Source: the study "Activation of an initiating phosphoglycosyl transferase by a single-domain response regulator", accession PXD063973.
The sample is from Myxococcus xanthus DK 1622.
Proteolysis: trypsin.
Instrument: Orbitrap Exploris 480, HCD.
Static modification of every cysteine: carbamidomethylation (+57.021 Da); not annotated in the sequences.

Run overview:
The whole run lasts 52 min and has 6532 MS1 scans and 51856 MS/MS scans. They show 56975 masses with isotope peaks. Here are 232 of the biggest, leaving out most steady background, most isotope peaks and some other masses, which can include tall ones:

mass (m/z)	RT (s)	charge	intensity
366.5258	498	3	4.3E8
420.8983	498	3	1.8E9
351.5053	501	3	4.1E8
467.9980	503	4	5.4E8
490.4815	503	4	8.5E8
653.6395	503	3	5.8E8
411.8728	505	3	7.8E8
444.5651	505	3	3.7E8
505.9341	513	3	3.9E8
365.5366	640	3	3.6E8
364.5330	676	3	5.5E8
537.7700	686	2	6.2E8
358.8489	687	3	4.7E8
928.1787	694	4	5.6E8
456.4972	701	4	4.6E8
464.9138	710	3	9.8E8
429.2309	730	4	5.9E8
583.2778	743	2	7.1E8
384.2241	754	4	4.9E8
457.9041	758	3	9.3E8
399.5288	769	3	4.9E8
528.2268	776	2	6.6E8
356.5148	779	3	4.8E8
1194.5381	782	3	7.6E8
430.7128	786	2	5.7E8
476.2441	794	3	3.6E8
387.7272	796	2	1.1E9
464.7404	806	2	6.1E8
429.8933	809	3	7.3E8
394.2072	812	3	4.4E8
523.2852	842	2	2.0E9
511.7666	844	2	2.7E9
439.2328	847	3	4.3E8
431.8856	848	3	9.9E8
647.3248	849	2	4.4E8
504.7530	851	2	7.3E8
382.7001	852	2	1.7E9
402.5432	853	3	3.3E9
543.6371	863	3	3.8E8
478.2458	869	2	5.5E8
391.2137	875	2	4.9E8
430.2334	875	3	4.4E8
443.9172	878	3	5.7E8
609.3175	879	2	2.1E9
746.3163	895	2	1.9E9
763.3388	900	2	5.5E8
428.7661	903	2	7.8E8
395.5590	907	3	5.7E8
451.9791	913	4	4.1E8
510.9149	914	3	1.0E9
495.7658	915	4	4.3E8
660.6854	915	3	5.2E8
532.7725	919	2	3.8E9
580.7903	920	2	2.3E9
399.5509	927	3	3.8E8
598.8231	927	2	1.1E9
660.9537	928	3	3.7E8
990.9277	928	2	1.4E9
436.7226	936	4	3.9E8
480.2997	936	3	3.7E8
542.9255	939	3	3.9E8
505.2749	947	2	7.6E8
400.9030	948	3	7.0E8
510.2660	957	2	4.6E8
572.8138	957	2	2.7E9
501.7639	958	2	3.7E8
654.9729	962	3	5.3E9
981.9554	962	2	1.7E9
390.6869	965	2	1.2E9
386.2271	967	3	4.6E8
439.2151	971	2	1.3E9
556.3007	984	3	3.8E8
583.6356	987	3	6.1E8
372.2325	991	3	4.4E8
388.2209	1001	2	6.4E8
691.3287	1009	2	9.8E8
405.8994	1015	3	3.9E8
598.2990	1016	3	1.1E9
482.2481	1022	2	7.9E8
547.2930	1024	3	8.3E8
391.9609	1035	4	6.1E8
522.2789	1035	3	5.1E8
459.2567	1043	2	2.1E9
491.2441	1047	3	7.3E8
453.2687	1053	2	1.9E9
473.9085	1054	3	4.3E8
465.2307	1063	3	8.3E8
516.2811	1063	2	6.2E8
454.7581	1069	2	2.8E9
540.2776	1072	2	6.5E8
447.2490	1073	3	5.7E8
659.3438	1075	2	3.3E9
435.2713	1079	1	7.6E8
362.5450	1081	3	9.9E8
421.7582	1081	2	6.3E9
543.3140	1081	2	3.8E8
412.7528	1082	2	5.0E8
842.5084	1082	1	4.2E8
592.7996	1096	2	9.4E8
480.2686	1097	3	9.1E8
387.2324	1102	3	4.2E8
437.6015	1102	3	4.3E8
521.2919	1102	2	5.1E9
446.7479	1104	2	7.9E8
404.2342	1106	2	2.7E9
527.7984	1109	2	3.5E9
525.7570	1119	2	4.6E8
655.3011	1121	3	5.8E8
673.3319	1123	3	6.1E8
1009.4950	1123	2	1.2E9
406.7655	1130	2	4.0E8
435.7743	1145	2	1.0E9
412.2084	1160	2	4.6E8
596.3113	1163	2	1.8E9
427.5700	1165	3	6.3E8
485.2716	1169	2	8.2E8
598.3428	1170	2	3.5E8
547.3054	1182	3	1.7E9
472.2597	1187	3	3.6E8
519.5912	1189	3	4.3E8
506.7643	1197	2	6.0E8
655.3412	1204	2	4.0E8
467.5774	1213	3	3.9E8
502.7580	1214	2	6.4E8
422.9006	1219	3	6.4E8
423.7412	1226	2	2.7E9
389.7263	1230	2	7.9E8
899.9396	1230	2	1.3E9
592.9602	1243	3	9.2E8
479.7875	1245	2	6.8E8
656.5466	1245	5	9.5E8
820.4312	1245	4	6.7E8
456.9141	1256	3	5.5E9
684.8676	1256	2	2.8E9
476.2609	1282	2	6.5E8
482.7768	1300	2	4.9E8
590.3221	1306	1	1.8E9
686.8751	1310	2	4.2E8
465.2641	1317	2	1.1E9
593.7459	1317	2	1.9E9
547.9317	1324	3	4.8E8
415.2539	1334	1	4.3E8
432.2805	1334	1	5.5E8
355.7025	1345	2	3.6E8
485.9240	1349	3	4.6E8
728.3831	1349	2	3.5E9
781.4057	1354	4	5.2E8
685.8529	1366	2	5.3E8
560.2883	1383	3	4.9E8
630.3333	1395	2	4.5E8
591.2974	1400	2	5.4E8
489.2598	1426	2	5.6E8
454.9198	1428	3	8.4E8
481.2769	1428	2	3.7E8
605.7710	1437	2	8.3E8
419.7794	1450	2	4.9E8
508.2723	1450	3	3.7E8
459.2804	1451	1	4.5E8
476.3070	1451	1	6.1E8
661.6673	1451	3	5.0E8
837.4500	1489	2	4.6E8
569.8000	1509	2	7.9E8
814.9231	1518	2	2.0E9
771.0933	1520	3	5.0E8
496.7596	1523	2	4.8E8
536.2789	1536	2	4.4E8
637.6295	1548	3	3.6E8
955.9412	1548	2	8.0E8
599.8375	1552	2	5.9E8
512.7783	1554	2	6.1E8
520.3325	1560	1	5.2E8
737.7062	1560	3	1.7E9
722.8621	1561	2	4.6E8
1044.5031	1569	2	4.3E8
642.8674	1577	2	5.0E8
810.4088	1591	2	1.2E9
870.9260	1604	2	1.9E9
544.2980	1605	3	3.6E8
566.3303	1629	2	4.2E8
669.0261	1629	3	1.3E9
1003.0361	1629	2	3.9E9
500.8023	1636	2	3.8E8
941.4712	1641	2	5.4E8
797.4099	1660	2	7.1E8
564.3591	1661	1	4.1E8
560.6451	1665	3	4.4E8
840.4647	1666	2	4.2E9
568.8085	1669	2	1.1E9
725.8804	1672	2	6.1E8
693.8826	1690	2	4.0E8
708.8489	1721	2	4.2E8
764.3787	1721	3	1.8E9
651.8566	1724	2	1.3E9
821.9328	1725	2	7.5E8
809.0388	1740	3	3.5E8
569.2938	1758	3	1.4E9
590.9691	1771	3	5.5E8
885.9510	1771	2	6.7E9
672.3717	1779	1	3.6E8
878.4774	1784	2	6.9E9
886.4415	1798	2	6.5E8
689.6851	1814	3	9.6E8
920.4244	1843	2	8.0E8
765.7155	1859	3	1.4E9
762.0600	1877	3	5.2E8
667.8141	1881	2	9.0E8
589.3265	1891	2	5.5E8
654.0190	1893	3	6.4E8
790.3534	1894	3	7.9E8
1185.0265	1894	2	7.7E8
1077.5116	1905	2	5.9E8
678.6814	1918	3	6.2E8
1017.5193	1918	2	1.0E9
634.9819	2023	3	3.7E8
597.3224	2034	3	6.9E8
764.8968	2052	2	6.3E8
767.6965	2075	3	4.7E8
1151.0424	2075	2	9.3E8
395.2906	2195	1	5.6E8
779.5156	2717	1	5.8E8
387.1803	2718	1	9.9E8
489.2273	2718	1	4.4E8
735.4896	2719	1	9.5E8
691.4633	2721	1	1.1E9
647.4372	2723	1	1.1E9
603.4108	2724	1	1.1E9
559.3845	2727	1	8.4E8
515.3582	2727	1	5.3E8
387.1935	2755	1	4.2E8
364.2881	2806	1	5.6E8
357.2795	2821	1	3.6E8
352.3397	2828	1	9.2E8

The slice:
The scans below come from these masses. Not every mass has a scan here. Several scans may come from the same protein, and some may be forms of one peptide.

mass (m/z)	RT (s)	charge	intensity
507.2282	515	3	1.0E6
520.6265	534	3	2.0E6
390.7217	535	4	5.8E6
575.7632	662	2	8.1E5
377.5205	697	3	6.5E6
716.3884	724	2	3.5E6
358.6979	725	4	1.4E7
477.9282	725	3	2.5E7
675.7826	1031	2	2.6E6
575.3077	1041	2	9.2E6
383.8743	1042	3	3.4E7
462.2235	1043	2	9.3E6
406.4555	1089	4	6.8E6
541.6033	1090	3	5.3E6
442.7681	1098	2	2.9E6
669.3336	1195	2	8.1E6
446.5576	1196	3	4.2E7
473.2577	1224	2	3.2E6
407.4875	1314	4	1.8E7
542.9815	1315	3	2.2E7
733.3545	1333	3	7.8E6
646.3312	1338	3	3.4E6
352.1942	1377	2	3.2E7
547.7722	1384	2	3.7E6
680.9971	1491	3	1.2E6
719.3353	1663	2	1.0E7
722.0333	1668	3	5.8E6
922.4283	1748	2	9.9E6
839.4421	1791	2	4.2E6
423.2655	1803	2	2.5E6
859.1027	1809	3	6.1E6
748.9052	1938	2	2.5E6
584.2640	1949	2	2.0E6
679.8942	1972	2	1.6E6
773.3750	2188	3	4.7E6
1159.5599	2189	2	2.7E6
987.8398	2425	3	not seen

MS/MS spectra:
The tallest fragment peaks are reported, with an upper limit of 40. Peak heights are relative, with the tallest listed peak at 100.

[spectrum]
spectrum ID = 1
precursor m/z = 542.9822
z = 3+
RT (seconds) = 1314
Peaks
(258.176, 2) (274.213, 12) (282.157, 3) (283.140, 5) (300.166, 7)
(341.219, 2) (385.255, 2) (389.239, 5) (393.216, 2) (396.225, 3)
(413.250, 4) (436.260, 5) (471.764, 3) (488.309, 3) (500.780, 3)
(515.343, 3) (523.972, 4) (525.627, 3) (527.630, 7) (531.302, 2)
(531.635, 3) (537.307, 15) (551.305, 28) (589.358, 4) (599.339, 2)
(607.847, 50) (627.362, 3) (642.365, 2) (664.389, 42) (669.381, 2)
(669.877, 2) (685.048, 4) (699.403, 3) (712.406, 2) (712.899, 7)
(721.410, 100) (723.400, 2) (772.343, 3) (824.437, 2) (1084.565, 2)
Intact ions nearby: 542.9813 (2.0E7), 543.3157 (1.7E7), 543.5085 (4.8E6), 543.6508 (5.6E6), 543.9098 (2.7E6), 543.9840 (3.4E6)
First choice: GKNLLTENIEALRR
Estimated probability: 0.99
Source protein: ATP-dependent zinc metalloprotease FtsH (ftsH, Q1D491)
Annotated peaks:
ion	m/z
y12 2+	721.410
y10 2+	607.847
y11 2+	664.389
y9 2+	551.305
precursor-NH3 3+	537.307
y12-NH3 2+	712.899
b3	300.166
y7 2+	436.260
b3-NH3	283.140
b4	413.250
y13 3+	523.972
y8 2+	500.780
y5-NH3	627.362
b3-H2O	282.157
b4-NH3	396.225
y4	515.343
a4	385.255
y12-H2O 2+	712.406
int(NLL)	341.219
y10-NH3 2+	599.339
y4 2+	258.176

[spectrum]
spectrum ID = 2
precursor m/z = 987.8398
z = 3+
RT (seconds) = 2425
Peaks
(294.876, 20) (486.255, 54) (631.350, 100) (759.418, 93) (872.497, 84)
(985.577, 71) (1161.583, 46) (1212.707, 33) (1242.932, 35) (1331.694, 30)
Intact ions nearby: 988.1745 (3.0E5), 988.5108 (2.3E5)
First choice: VSDALVEYETLDAEDVNILLQGGQLTR
Estimated probability: 0.60
Competing matches: other - 0.40
Source protein: ATP-dependent zinc metalloprotease FtsH (ftsH, Q1D491), if the peptide is right
Annotated peaks:
ion	m/z
y6	631.350
y7	759.418
y8	872.497
y9	985.577
b5	486.255
y11	1212.707

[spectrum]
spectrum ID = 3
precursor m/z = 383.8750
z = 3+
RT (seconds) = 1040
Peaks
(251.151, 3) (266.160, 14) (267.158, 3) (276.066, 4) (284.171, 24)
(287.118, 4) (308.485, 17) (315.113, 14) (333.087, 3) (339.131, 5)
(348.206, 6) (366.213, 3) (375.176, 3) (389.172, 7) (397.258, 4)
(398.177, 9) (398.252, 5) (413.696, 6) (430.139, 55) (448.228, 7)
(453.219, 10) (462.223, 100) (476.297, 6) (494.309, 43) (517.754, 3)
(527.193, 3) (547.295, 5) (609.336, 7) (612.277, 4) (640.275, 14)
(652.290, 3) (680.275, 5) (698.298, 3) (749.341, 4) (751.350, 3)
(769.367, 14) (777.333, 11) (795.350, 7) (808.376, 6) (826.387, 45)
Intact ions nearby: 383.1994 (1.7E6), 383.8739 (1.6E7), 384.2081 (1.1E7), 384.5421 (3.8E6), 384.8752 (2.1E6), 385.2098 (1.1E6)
First choice: LLPGCDPLHK
Estimated probability: 0.99
Source protein: ATP-dependent zinc metalloprotease FtsH (ftsH, Q1D491)
Annotated peaks:
ion	m/z
y8 2+	462.223
int(PGCD)	430.139
y7	826.387
y4	494.309
y2	284.171
y8 3+	308.485
y6	769.367
int(PGCDPL)	640.275
int(PGC)	315.113
y2-H2O	266.160
y8-H2O 2+	453.219
y5	609.336
int(PLH)	348.206
y7-H2O	808.376
y4-H2O	476.297
y7 2+	413.696
int(CD)	276.066
y3	397.258
int(PGCDP)	527.193
y6-H2O	751.350
int(LH)	251.151
int(GCD)	333.087

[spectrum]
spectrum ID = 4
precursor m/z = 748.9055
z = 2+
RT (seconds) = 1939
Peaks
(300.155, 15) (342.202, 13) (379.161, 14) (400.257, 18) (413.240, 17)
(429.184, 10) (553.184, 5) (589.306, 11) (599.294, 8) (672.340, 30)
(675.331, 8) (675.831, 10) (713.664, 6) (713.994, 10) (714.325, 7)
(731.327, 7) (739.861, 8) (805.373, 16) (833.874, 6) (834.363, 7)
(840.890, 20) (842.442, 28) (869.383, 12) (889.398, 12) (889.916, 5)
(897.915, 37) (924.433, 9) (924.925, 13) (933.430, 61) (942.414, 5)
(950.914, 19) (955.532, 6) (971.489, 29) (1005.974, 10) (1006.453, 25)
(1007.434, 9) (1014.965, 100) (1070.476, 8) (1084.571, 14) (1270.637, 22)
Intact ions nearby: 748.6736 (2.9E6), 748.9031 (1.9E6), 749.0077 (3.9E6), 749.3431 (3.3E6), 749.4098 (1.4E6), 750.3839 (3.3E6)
First choice: ILDALEGLPAMEPK
Estimated probability: 0.90
Source protein: ATP-dependent zinc metalloprotease FtsH (ftsH, Q1D491)
Annotated peaks:
ion	m/z
y6	672.340
y9	971.489
y8	842.442
y12	1270.637
b4	413.240
int(LDA)	300.155
y10	1084.571
b3	342.202

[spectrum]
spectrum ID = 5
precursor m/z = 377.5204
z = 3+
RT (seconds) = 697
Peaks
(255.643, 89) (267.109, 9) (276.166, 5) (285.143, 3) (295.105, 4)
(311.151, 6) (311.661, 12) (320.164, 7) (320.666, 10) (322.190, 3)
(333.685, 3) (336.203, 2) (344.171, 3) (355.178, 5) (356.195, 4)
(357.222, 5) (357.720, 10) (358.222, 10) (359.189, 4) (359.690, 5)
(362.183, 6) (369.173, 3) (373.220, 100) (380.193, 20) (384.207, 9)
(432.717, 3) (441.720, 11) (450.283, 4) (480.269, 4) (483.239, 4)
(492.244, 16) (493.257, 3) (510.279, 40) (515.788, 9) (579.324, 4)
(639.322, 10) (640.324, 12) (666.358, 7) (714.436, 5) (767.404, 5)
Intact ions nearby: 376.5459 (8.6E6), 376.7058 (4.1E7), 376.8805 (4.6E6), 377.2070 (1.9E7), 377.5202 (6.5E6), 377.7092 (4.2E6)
First choice: FTDTSEKFR
Estimated probability: 0.90
Source protein: ATP-dependent zinc metalloprotease FtsH (ftsH, Q1D491)
Annotated peaks:
ion	m/z
y8 2+	492.244
y7 2+	441.720
y6 2+	384.207
y5	666.358
y6	767.404
y8-H2O 2+	483.239
y3	450.283
y4	579.324
y2	322.190
y5 2+	333.685
y7-H2O 2+	432.717

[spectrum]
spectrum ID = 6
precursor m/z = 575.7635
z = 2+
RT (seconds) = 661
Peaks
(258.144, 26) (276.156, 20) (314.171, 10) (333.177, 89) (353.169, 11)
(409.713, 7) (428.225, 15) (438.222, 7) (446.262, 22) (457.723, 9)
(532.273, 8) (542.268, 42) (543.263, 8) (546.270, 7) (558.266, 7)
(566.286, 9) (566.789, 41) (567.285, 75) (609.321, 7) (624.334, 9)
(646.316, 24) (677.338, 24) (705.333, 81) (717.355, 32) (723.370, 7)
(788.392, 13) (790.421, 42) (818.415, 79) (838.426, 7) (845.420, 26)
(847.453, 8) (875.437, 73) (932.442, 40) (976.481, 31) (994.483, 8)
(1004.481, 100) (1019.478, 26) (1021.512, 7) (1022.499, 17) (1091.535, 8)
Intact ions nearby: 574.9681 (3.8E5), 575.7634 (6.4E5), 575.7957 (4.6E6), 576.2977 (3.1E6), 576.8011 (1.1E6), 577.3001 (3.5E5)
First choice: MSSGAANDIER
Estimated probability: 0.99
Source protein: ATP-dependent zinc metalloprotease FtsH (ftsH, Q1D491)
Annotated peaks:
ion	m/z
y9	932.442
y6	717.355
y10	1019.478
y8	845.420
y5	646.316
y7	788.392
y9-H2O 2+	457.723
y4	532.273

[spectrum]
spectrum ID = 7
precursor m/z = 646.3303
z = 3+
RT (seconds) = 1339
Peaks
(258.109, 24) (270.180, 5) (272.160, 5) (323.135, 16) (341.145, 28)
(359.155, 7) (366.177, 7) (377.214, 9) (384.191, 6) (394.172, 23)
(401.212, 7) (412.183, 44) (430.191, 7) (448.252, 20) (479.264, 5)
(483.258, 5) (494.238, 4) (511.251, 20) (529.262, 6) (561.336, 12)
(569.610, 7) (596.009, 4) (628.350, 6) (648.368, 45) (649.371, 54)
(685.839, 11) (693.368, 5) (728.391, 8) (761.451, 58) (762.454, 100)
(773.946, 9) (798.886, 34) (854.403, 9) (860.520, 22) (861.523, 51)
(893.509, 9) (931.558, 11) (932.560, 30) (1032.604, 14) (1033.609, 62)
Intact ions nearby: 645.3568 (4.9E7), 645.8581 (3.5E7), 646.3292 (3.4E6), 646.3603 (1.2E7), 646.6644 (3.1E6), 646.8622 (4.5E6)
First choice: VLQPEGPSDHAIVDFNAK
Estimated probability: 0.60
Competing matches: other - 0.40
Source protein: O-methyltransferase family protein (MXAN_5983, Q1CZQ5), if the peptide is right
Annotated peaks:
ion	m/z
y15 2+	798.886
y13 2+	685.839
y16-NH3 2+	854.403
y4	479.264
y6	693.368

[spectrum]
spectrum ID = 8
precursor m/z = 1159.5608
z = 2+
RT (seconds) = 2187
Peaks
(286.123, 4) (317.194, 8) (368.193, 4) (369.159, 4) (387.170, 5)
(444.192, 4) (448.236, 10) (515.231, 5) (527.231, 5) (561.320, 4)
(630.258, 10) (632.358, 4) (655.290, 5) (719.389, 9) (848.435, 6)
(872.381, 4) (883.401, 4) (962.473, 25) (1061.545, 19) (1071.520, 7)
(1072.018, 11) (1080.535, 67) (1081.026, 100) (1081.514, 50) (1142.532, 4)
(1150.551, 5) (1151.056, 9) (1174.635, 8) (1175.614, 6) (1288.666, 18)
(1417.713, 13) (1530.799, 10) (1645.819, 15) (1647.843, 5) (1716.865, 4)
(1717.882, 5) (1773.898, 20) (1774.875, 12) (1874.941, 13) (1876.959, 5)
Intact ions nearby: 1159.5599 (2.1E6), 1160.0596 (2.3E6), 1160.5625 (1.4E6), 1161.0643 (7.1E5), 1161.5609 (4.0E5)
First choice: GTPGMTGADLENLVNESALMAAR
Estimated probability: 0.99
Source protein: ATP-dependent zinc metalloprotease FtsH (ftsH, Q1D491)
Annotated peaks:
ion	m/z
y21 2+	1080.535
y9	962.473
y17	1773.898
y10	1061.545
y12	1288.666
y15	1645.819
y13	1417.713
y18	1874.941
y21-NH3 2+	1072.018
y4	448.236
y14	1530.799
precursor-NH3 2+	1151.056
y7	719.389
y3	317.194
y11	1174.635
y21-H2O 2+	1071.520
y8	848.435
b6-H2O	527.231
b8-H2O	655.290
int(TPGM)	387.170
precursor-H2O 2+	1150.551
int(PGMTGA)	515.231
y16 isotope	1717.882
y5	561.320
y16	1716.865
y6	632.358
int(PGM)	286.123
b5	444.192
b10-H2O	883.401

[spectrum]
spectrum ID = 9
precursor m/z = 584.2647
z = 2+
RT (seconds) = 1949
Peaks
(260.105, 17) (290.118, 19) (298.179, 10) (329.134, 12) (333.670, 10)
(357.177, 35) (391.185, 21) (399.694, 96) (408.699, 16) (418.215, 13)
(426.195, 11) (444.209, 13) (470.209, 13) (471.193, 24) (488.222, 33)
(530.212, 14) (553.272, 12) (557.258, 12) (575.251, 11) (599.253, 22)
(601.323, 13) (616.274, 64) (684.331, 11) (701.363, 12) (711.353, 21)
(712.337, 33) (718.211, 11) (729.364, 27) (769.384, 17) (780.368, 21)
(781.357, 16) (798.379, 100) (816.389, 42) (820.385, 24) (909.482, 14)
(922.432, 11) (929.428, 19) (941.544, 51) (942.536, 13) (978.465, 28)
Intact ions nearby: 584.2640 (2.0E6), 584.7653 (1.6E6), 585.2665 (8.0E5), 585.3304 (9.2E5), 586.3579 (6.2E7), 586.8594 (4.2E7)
First choice: QMLDQISMAM
Estimated probability: 0.99
Source protein: ATP-dependent zinc metalloprotease FtsH (ftsH, Q1D491)
Annotated peaks:
ion	m/z
b7-H2O	798.379
b5	616.274
b7	816.389
int(LDQ)	357.177
b4	488.222
b6-NH3	712.337
b6	729.364
b4-NH3	471.193
b5-NH3	599.253
b6-H2O	711.353
int(SMA)	290.118
b8-H2O	929.428
b2	260.105
b4-H2O	470.209
int(DQIS)	444.209
a6	701.363
precursor-H2O 2+	575.251

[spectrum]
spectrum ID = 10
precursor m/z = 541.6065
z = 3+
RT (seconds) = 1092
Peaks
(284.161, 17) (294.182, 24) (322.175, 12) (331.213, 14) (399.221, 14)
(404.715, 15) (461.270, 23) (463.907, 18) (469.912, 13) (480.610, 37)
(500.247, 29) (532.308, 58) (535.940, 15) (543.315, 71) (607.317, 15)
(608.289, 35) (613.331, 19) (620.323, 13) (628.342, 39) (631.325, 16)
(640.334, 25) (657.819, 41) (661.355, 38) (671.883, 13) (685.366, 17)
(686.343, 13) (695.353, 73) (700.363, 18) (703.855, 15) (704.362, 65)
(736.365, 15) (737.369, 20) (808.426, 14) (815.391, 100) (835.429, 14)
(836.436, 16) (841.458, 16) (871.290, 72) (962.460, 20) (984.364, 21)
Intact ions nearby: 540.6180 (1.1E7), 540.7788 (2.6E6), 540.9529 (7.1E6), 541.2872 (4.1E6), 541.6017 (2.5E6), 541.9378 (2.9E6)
First choice: ERVDLSDFEAAKDK
Estimated probability: 0.99
Source protein: ATP-dependent zinc metalloprotease FtsH (ftsH, Q1D491)
Annotated peaks:
ion	m/z
b7	815.391
y5	532.308
y6	661.355
b11-H2O 2+	608.289
b4	500.247
y4	461.270
b8	962.460
b5	613.331
b6	700.363
y7 2+	404.715
y7	808.426
y6-H2O 2+	322.175

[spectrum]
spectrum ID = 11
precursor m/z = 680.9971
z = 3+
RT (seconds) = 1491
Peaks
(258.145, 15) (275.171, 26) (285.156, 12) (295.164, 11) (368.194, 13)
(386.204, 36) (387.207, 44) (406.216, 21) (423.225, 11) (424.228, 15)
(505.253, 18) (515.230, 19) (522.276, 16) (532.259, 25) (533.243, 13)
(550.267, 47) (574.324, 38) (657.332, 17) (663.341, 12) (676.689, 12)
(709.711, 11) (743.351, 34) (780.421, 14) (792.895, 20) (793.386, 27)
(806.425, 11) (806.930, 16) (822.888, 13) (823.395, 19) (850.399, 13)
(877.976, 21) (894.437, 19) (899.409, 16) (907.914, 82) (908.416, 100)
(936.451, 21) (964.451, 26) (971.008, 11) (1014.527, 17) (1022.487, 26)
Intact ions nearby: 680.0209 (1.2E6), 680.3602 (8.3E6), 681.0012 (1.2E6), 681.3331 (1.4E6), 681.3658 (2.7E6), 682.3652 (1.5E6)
First choice: LLDDVGDYKQAYNELER
Estimated probability: 0.90
Source protein: Helicase (MXAN_4279, Q1D4G9)
Annotated peaks:
ion	m/z
y15 2+ isotope	908.416
y15 2+	907.914
y12 2+	743.351
y8	1022.487
y16 2+	964.451
y13 2+	792.895
y7	894.437
y6	823.395
y10 2+	657.332
y15-NH3 2+	899.409
y14 2+	850.399

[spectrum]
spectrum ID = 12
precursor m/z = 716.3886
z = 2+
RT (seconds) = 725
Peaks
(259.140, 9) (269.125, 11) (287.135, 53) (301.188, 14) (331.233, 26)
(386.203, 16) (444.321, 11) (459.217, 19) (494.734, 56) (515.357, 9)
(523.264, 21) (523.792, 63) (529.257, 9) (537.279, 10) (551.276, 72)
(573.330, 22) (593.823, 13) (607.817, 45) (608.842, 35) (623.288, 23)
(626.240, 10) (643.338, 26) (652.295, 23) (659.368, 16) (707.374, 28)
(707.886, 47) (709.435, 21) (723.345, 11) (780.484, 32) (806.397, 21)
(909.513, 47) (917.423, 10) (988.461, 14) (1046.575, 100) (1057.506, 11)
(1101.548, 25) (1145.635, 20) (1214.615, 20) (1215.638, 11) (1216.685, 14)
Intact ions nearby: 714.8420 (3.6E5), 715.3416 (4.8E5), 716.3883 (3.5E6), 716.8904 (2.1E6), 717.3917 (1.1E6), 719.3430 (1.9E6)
First choice: NTAVHEAGHALLAK
Estimated probability: 0.99
Source protein: ATP-dependent zinc metalloprotease FtsH (ftsH, Q1D491)
Annotated peaks:
ion	m/z
y10	1046.575
b11 2+	551.276
y10 2+	523.792
b10 2+	494.734
b3	287.135
precursor-NH3 2+	707.886
y9	909.513
b12 2+	607.817
y12 2+	608.842
y8	780.484
precursor-H2O 2+	707.374
y3	331.233
b13 2+	643.338
b11	1101.548
b6	652.295
y11 2+	573.330
b5	523.264
y7	709.435
y11	1145.635
b12	1214.615
b9 2+	459.217
b4	386.203
y13 2+	659.368
y12	1216.685
b10	988.461
b7	723.345
b3-H2O	269.125
y4	444.321
b9	917.423
a3	259.140
y5	515.357

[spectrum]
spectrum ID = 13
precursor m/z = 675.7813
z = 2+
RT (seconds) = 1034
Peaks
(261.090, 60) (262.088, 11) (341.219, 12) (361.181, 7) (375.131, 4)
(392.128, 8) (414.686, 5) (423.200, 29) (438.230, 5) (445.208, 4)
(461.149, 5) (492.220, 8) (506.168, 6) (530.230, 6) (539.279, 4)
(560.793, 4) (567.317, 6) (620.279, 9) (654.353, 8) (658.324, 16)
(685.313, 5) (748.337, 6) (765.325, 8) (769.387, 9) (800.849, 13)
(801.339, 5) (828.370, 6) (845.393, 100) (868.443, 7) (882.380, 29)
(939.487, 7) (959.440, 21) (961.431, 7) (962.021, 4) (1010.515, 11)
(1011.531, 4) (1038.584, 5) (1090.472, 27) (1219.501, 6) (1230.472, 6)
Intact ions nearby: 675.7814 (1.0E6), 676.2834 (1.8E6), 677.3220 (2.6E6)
First choice: MEMNPQQMADR
Estimated probability: 0.99
Source protein: DUF883 domain-containing protein (MXAN_2718, Q1D8T8)
Annotated peaks:
ion	m/z
y7	845.393
b2	261.090
y7 2+	423.200
y9	1090.472
y8	959.440
y5	620.279
y4	492.220
b3	392.128
y3	361.181
b4	506.168
y6	748.337
y7-NH3	828.370
y10	1219.501
y7-NH3 2+	414.686
int(EMN)	375.131

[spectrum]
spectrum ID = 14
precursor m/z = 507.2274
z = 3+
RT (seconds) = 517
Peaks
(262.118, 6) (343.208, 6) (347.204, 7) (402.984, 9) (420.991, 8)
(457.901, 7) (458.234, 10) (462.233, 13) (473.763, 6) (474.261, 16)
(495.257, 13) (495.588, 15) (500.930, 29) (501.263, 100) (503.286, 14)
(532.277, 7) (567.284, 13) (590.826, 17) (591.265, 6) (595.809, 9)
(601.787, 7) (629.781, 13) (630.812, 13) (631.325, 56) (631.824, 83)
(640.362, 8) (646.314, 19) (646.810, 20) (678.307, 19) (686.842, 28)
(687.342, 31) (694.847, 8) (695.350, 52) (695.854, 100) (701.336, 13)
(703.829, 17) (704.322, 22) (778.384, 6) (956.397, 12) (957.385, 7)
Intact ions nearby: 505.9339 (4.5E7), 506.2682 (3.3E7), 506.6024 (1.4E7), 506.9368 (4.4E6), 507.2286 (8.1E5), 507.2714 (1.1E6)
First choice: FNSSKDYSEDTAR
Estimated probability: 0.90
Source protein: ATP-dependent zinc metalloprotease FtsH (ftsH, Q1D491)
Annotated peaks:
ion	m/z
y6	678.307
y4	462.233
y11 2+	629.781
y8	956.397
y3	347.204
b2	262.118

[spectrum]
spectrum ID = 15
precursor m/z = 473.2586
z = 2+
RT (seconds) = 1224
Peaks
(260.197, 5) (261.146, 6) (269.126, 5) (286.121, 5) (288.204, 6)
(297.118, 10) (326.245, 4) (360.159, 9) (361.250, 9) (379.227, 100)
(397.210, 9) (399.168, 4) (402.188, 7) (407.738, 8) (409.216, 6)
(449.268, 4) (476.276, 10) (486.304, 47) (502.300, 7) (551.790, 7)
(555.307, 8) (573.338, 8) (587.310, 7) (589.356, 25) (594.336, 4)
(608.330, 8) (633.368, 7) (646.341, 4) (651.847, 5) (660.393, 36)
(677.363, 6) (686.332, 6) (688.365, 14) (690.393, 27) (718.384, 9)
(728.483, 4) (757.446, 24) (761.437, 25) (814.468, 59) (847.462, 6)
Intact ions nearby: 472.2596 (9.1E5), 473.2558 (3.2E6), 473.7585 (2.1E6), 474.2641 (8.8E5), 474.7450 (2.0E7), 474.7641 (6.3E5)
First choice: MGPALDTLK
Estimated probability: 0.99
Source protein: O-methyltransferase family protein (MXAN_5983, Q1CZQ5)
Annotated peaks:
ion	m/z
y7 2+	379.227
y8	814.468
y6	660.393
y5	589.356
y7	757.446
y4	476.276
int(PALD)	397.210
y8 2+	407.738
b3	286.121
y2	260.197

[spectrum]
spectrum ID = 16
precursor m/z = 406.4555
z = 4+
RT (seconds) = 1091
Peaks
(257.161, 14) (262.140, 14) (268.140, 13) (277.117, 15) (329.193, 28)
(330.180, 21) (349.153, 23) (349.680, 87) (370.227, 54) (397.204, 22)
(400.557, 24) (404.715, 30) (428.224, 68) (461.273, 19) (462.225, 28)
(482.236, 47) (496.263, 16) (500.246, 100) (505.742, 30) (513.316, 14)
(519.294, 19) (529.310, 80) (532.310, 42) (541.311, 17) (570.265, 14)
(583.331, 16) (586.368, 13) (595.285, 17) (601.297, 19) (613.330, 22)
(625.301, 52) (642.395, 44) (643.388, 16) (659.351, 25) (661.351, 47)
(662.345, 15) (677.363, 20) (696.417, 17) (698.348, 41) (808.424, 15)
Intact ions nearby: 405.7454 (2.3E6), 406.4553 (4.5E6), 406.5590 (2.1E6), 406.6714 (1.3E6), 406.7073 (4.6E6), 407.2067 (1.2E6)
The same neutral mass as scan 10, in a different charge state and at about the same time. The peaks in common include scan 10's b4, b5, y4, y5, y6, y7 and y7 2+.
First choice: ERVDLSDFEAAKDK
Estimated probability: 0.99
Source protein: ATP-dependent zinc metalloprotease FtsH (ftsH, Q1D491)
Annotated peaks:
ion	m/z
b4	500.246
y6	661.351
b4-H2O	482.236
y5	532.310
y7 2+	404.715
y9 2+	505.742
y8 2+	462.225
b5	613.330
y4	461.273
y7	808.424
y2	262.140
b2-H2O	268.140

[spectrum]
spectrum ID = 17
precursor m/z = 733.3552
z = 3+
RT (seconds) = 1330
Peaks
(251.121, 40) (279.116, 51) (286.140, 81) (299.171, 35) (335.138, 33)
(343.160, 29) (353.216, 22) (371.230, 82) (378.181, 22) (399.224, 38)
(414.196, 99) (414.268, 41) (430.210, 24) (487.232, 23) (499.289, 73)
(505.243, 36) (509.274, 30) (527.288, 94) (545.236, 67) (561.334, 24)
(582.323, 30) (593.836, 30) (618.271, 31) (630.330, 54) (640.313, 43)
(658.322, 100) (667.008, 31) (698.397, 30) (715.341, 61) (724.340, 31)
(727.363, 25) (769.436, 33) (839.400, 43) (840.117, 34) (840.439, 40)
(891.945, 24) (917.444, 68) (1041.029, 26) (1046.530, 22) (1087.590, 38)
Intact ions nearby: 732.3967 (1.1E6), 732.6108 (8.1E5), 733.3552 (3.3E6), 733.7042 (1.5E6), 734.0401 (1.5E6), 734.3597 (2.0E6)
First choice: no peptide assigned

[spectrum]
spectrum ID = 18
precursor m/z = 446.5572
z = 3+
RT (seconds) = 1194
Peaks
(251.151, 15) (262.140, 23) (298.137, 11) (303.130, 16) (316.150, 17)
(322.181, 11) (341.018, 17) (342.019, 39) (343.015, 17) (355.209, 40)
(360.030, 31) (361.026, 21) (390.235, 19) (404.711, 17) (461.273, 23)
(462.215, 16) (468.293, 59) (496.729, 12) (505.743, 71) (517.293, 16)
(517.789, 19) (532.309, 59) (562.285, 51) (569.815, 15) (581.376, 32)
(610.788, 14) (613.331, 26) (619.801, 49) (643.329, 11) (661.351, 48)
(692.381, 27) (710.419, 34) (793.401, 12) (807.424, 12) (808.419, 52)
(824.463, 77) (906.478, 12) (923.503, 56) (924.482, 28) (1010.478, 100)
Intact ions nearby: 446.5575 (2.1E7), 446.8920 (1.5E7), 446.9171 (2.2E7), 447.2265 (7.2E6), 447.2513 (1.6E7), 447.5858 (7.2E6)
Against scan 16, this peptide measures about 285.14 Da lighter. The peaks in common include scan 16's y2, y4, y5, y6, y7, y7 2+ and y9 2+.
First choice: VDLSDFEAAKDK
Estimated probability: 0.99
Source protein: ATP-dependent zinc metalloprotease FtsH (ftsH, Q1D491)
Annotated peaks:
ion	m/z
y9	1010.478
y9 2+	505.743
y5	532.309
y7	808.419
y10 2+	562.285
y11 2+	619.801
y6	661.351
y4	461.273
y2	262.140
y3	390.235
int(DLS)	316.150
y7 2+	404.711
y11-H2O 2+	610.788
Likely interfering peptide: LSSQVNEILHAK (3+), giving y3 355.209, y4 468.293, y5 581.376, y6 710.419, y7 824.463

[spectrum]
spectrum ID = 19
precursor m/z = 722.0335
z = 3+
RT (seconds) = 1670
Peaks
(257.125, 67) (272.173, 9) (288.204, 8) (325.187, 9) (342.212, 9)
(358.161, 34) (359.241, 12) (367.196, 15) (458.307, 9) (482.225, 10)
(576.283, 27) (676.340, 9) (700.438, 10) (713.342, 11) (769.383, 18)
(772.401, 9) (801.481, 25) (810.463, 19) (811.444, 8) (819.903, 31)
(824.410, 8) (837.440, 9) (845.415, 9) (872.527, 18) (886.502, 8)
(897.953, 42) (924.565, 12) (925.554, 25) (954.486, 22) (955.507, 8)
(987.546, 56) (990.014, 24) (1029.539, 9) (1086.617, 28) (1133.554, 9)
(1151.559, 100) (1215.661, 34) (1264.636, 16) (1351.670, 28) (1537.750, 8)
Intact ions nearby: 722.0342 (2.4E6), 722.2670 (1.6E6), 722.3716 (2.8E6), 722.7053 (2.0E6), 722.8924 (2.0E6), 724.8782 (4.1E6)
First choice: GQALGVTWSLPTEDKVN(+0.98)GYK
Estimated probability: 0.99
Source protein: ATP-dependent zinc metalloprotease FtsH (ftsH, Q1D491)
Annotated peaks:
ion	m/z
y10	1151.559
b3	257.125
y16 2+	897.953
y14 2+	819.903
y12	1351.670
y10 2+	576.283
y18 2+	990.014
y17 2+	954.486
y13 2+	769.383
y11	1264.636
y3	367.196
y4	482.225
y12 2+	676.340
y10-H2O	1133.554
y13	1537.750
y7	824.410

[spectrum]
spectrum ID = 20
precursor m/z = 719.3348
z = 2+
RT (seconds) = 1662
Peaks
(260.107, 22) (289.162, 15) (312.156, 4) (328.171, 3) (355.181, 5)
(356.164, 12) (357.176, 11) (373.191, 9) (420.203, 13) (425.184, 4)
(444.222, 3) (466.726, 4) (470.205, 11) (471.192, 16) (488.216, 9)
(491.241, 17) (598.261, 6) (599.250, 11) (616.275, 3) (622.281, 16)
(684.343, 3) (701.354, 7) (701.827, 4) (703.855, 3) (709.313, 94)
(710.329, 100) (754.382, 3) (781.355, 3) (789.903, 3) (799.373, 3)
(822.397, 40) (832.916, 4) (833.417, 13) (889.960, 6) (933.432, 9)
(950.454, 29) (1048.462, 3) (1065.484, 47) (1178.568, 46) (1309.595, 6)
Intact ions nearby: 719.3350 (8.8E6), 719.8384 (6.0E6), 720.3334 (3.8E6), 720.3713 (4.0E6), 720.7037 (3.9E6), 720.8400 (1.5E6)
Against scan 9, this peptide measures about 270.14 Da heavier. Shared peaks include scan 9's b2, b4 and b5.
First choice: QMLDQISMAMGGR
Estimated probability: 0.99
Source protein: ATP-dependent zinc metalloprotease FtsH (ftsH, Q1D491)
Annotated peaks:
ion	m/z
precursor-H2O 2+	710.329
y7	709.313
y10	1065.484
y11	1178.568
y8	822.397
y9	950.454
b2	260.107
y5	491.241
y6	622.281
b4-NH3	471.192
y3	289.162
y4	420.203
b3-NH3	356.164
b4-H2O	470.205
b5-NH3	599.250
int(LDQ)	357.176
b3	373.191
b4	488.216
y9-NH3	933.432
b5-H2O	598.261
b3-H2O	355.181
y9-H2O 2+	466.726
b5	616.275
y10-NH3	1048.462
b7-NH3	799.373

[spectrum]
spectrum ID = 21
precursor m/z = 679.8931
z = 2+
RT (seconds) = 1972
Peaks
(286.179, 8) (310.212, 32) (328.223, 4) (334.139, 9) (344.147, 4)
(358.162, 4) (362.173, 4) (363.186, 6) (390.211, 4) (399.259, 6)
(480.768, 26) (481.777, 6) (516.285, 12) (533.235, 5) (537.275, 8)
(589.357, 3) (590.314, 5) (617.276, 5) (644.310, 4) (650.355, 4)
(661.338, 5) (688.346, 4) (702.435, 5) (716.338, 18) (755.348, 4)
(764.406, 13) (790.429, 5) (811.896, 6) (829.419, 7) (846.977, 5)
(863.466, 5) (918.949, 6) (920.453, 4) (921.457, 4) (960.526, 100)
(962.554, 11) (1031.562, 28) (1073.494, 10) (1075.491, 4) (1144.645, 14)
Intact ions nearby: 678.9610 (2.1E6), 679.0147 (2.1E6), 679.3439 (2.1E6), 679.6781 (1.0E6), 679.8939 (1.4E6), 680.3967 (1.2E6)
First choice: ITIAPVNIFAGSR
Estimated probability: 0.99
Source protein: Helicase (MXAN_4279, Q1D4G9)
Annotated peaks:
ion	m/z
y9	960.526
b3-H2O	310.212
y10	1031.562
y9 2+	480.768
y11	1144.645
y7	764.406
y10 2+	516.285
y5	537.275
b4	399.259
y8	863.466
b3	328.223
y6	650.355
y4	390.211

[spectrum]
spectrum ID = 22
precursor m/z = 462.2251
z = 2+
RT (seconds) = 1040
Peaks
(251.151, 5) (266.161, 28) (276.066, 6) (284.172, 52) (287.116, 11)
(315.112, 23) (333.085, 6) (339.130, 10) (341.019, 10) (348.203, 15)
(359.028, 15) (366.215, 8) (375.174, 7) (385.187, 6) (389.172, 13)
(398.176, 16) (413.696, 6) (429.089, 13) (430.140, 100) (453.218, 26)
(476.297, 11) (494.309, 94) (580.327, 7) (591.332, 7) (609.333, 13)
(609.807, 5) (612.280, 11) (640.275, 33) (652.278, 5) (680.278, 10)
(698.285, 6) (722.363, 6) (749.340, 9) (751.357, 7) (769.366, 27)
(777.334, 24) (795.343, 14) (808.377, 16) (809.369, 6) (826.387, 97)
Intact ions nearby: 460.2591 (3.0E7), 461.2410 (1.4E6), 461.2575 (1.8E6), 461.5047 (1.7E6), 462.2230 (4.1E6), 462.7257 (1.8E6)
Against scan 3, this peptide measures about 226.17 Da lighter. The two peak together, so the shorter may have broken off the longer in the ion source. Recurring here: scan 3's y2, y4, y5, y6, y7 and y7 2+.
First choice: PGCDPLHK
Estimated probability: 0.99
Source protein: ATP-dependent zinc metalloprotease FtsH (ftsH, Q1D491)
Annotated peaks:
ion	m/z
b4	430.140
y7	826.387
y4	494.309
y2	284.172
b6	640.275
y2-H2O	266.161
y6	769.366
precursor-H2O 2+	453.218
b7	777.334
b3	315.112
y7-H2O	808.377
int(PLH)	348.203
y5	609.333
b7 2+	389.172
y4-H2O	476.297
a6	612.280
a3	287.116
a7	749.340
y6-H2O	751.357
int(CD)	276.066
y7-NH3	809.369
int(GCD)	333.085
y6 2+	385.187
y7 2+	413.696
int(LH)	251.151

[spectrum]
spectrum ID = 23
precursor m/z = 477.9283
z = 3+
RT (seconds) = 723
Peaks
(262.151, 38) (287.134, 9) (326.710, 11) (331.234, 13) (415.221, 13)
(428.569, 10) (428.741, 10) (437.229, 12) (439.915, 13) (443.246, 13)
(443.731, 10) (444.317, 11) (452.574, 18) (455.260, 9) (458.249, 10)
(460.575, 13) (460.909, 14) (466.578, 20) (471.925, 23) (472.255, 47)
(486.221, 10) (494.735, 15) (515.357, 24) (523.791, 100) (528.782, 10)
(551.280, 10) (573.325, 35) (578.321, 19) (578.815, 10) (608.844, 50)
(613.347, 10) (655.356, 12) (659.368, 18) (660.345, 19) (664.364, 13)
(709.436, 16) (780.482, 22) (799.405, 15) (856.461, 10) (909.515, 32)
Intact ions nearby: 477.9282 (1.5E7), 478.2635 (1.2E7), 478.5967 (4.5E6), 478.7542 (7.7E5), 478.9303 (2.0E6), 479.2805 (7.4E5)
Same neutral mass as scan 12, at another charge and at about the same time. Recurring here: scan 12's y4, y5, y7, y9, y10 2+, y11 2+, y12 2+ and y13 2+.
First choice: NTAVHEAGHALLAK
Estimated probability: 0.99
Source protein: ATP-dependent zinc metalloprotease FtsH (ftsH, Q1D491)
Annotated peaks:
ion	m/z
y10 2+	523.791
y12 2+	608.844
precursor-NH3 3+	472.255
y11 2+	573.325
y9	909.515
y5	515.357
precursor-H2O 3+	471.925
y13 2+	659.368
y7	709.436
b10 2+	494.735
y13 3+	439.915
y3	331.234
y6 2+	326.710
y4	444.317
b11 2+	551.280
b10-NH3 2+	486.221
y9 2+	455.260
b3	287.134

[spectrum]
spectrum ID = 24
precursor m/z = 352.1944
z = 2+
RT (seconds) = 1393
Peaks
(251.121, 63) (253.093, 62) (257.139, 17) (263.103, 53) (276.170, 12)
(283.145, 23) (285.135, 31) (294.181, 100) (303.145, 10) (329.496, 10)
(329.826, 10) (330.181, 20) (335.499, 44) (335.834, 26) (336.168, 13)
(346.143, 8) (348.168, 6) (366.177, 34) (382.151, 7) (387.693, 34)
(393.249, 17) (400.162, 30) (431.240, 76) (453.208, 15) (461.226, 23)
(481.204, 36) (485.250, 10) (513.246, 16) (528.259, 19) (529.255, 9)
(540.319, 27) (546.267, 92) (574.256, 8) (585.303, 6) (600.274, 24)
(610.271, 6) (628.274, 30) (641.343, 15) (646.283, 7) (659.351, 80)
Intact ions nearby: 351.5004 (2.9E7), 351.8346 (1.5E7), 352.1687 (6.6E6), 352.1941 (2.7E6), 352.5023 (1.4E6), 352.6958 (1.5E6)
First choice: no peptide assigned

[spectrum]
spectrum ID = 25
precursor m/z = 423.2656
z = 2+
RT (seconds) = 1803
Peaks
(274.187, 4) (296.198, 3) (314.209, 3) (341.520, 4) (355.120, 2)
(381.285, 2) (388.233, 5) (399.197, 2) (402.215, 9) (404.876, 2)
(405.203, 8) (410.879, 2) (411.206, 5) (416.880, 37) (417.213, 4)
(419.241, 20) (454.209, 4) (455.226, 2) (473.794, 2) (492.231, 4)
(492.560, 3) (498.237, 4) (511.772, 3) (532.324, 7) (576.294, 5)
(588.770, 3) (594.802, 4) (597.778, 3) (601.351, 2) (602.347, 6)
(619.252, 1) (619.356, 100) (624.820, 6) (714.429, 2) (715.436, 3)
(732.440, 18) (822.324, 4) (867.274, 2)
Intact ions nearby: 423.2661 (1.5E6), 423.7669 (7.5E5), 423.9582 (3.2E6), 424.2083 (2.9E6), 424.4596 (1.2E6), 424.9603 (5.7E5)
First choice: LLSLPFR
Estimated probability: 0.99
Source protein: ATPase, AAA family (MXAN_6477, Q1CYC4)
Annotated peaks:
ion	m/z
y5	619.356
y3	419.241
y6	732.440
y3-NH3	402.215
y4	532.324
b3	314.209
b3-H2O	296.198
y5-H2O	601.351
y6-H2O	714.429

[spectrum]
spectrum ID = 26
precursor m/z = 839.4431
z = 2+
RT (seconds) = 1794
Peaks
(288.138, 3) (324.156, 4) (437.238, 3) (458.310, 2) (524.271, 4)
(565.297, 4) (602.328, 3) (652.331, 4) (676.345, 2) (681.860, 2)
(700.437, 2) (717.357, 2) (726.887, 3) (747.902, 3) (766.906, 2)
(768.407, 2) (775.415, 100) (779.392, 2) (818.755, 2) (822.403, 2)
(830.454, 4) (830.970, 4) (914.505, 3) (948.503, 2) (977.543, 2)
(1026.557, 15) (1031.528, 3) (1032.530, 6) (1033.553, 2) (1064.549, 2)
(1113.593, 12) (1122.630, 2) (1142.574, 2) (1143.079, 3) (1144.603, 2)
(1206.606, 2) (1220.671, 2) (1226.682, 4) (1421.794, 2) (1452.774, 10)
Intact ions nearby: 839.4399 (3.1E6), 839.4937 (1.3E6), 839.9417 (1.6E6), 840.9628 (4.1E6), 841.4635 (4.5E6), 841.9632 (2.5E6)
First choice: GAPPELSPVLDAEGLGR
Estimated probability: 0.90
Source protein: ATPase, AAA family (MXAN_6477, Q1CYC4)
Annotated peaks:
ion	m/z
y15 2+	775.415
y10	1026.557
y11	1113.593
y14	1452.774
b6	565.297
int(PPELS)	524.271
int(PPE)	324.156
b7	652.331
y12	1226.682
y6	602.328
y14 2+	726.887
int(PPEL)	437.238
y15-NH3 2+	766.906
y7	717.357

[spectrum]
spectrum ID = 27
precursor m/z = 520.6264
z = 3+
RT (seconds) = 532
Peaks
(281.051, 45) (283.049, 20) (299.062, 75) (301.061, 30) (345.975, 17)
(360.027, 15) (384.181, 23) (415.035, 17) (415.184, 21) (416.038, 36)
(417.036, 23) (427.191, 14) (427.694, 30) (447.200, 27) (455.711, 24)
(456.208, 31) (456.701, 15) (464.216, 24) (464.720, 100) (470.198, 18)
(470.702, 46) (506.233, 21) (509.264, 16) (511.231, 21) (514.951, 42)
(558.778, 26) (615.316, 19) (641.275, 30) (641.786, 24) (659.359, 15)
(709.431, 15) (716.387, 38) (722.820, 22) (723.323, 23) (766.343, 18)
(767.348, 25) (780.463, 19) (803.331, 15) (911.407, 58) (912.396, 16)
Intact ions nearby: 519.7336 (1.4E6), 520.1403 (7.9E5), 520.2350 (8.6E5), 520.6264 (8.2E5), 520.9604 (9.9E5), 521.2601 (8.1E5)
Relative to scan 23, the neutral mass is about 128.09 Da heavier. Recurring here: scan 23's y7 and y13 2+. Shifted by that mass, divided by the ion's charge: that scan's b10 2+ to 558.778 (b11 2+ here), b11 2+ to 615.316 (b12 2+ here).
First choice: KNTAVHEAGHALLAK
Estimated probability: 0.90
Source protein: ATP-dependent zinc metalloprotease FtsH (ftsH, Q1D491)
Annotated peaks:
ion	m/z
precursor-NH3 3+	514.951
y14 2+	716.387
b11 2+	558.778
b12 2+	615.316
y8	780.463
y13 2+	659.359
y7	709.431

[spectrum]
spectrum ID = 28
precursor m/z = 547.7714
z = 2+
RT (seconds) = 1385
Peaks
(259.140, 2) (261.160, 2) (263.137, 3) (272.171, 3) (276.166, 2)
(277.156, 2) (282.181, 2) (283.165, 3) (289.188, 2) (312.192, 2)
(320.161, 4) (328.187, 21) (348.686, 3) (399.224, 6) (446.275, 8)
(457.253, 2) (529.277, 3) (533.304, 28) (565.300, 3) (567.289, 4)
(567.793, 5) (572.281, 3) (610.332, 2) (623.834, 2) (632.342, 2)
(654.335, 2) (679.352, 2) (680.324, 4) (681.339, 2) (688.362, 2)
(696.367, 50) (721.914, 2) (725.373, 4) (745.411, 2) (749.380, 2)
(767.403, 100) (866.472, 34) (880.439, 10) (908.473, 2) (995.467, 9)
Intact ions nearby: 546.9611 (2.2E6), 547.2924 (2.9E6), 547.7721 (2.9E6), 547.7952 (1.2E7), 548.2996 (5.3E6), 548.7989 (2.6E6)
First choice: VDLSDFEAAK
Estimated probability: 0.90
Source protein: ATP-dependent zinc metalloprotease FtsH (ftsH, Q1D491)
Annotated peaks:
ion	m/z
b3	328.187
y8	880.439
y9	995.467
y6	680.324
y5	565.300
y3	289.188

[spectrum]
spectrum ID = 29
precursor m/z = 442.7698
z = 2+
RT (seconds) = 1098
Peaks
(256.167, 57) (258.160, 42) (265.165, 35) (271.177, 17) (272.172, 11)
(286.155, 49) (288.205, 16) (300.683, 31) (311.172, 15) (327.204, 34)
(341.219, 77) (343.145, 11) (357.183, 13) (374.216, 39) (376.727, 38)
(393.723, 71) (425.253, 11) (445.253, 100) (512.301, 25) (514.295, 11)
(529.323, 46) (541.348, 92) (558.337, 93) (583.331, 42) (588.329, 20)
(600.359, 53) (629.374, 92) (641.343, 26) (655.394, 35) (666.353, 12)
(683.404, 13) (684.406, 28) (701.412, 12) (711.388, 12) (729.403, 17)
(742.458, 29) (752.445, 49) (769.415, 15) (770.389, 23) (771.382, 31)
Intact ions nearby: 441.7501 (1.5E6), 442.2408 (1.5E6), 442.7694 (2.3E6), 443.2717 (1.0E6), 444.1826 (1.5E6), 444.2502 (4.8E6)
First choice: AALALAAAGR
Estimated probability: 0.99
Source protein: ATPase, AAA family (MXAN_6477, Q1CYC4)
Annotated peaks:
ion	m/z
y5	445.253
y6	558.337
y7	629.374
b3	256.167
y4	374.216
b4	327.204
y8	742.458

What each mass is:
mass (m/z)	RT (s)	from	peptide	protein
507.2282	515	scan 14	FNSSKDYSEDTAR	ftsH
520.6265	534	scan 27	KNTAVHEAGHALLAK	ftsH
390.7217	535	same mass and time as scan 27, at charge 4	KNTAVHEAGHALLAK	ftsH
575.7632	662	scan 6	MSSGAANDIER	ftsH
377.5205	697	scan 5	FTDTSEKFR	ftsH
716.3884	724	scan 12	NTAVHEAGHALLAK	ftsH
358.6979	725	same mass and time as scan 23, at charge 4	NTAVHEAGHALLAK	ftsH
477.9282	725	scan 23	NTAVHEAGHALLAK	ftsH
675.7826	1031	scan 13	MEMNPQQMADR	DUF883 domain-containing protein (Q1D8T8)
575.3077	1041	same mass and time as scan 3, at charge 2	LLPGCDPLHK	ftsH
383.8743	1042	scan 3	LLPGCDPLHK	ftsH
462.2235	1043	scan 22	PGCDPLHK	ftsH
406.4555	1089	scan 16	ERVDLSDFEAAKDK	ftsH
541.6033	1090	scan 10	ERVDLSDFEAAKDK	ftsH
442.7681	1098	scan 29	AALALAAAGR	ATPase, AAA family (Q1CYC4)
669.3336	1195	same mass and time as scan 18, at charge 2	VDLSDFEAAKDK	ftsH
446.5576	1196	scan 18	VDLSDFEAAKDK	ftsH
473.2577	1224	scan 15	MGPALDTLK	O-methyltransferase family protein (Q1CZQ5)
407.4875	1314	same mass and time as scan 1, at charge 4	GKNLLTENIEALRR	ftsH
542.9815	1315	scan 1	GKNLLTENIEALRR	ftsH
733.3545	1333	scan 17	unlabelled	-
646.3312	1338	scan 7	VLQPEGPSDHAIVDFNAK (uncertain)	O-methyltransferase family protein (Q1CZQ5), if the peptide is right
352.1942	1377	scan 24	unlabelled	-
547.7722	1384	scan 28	VDLSDFEAAK	ftsH
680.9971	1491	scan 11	LLDDVGDYKQAYNELER	Helicase (Q1D4G9)
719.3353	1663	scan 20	QMLDQISMAMGGR	ftsH
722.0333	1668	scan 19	GQALGVTWSLPTEDKVN(+0.98)GYK	ftsH
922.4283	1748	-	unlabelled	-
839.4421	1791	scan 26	GAPPELSPVLDAEGLGR	ATPase, AAA family (Q1CYC4)
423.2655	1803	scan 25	LLSLPFR	ATPase, AAA family (Q1CYC4)
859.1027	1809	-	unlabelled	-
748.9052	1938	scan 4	ILDALEGLPAMEPK	ftsH
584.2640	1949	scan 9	QMLDQISMAM	ftsH
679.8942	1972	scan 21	ITIAPVNIFAGSR	Helicase (Q1D4G9)
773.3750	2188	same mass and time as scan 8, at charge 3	GTPGMTGADLENLVNESALMAAR	ftsH
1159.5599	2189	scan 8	GTPGMTGADLENLVNESALMAAR	ftsH
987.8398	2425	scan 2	VSDALVEYETLDAEDVNILLQGGQLTR (uncertain)	ftsH, if the peptide is right

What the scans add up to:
- Scans 1, 3, 4, 5, 6, 8, 9, 10, 12, 14, 16, 18, 19, 20, 22, 23, 27 and 28: 16 peptides of ATP-dependent zinc metalloprotease FtsH (ftsH, Q1D491). These scans cover residues 63-71, 355-377, 381-394, 412-436, 443-462, 464-476, 486-496, 532-544, 561-574 and 623-636 of its 638 residues. Scan 2 may belong here too.
- Scans 11 and 21: 2 peptides of Helicase (MXAN_4279, Q1D4G9). These scans cover residues 148-160 and 343-359 of its 993 residues.
- Scans 25, 26 and 29: 3 peptides of ATPase, AAA family (MXAN_6477, Q1CYC4). These scans cover residues 53-59, 185-201 and 249-258 of its 316 residues.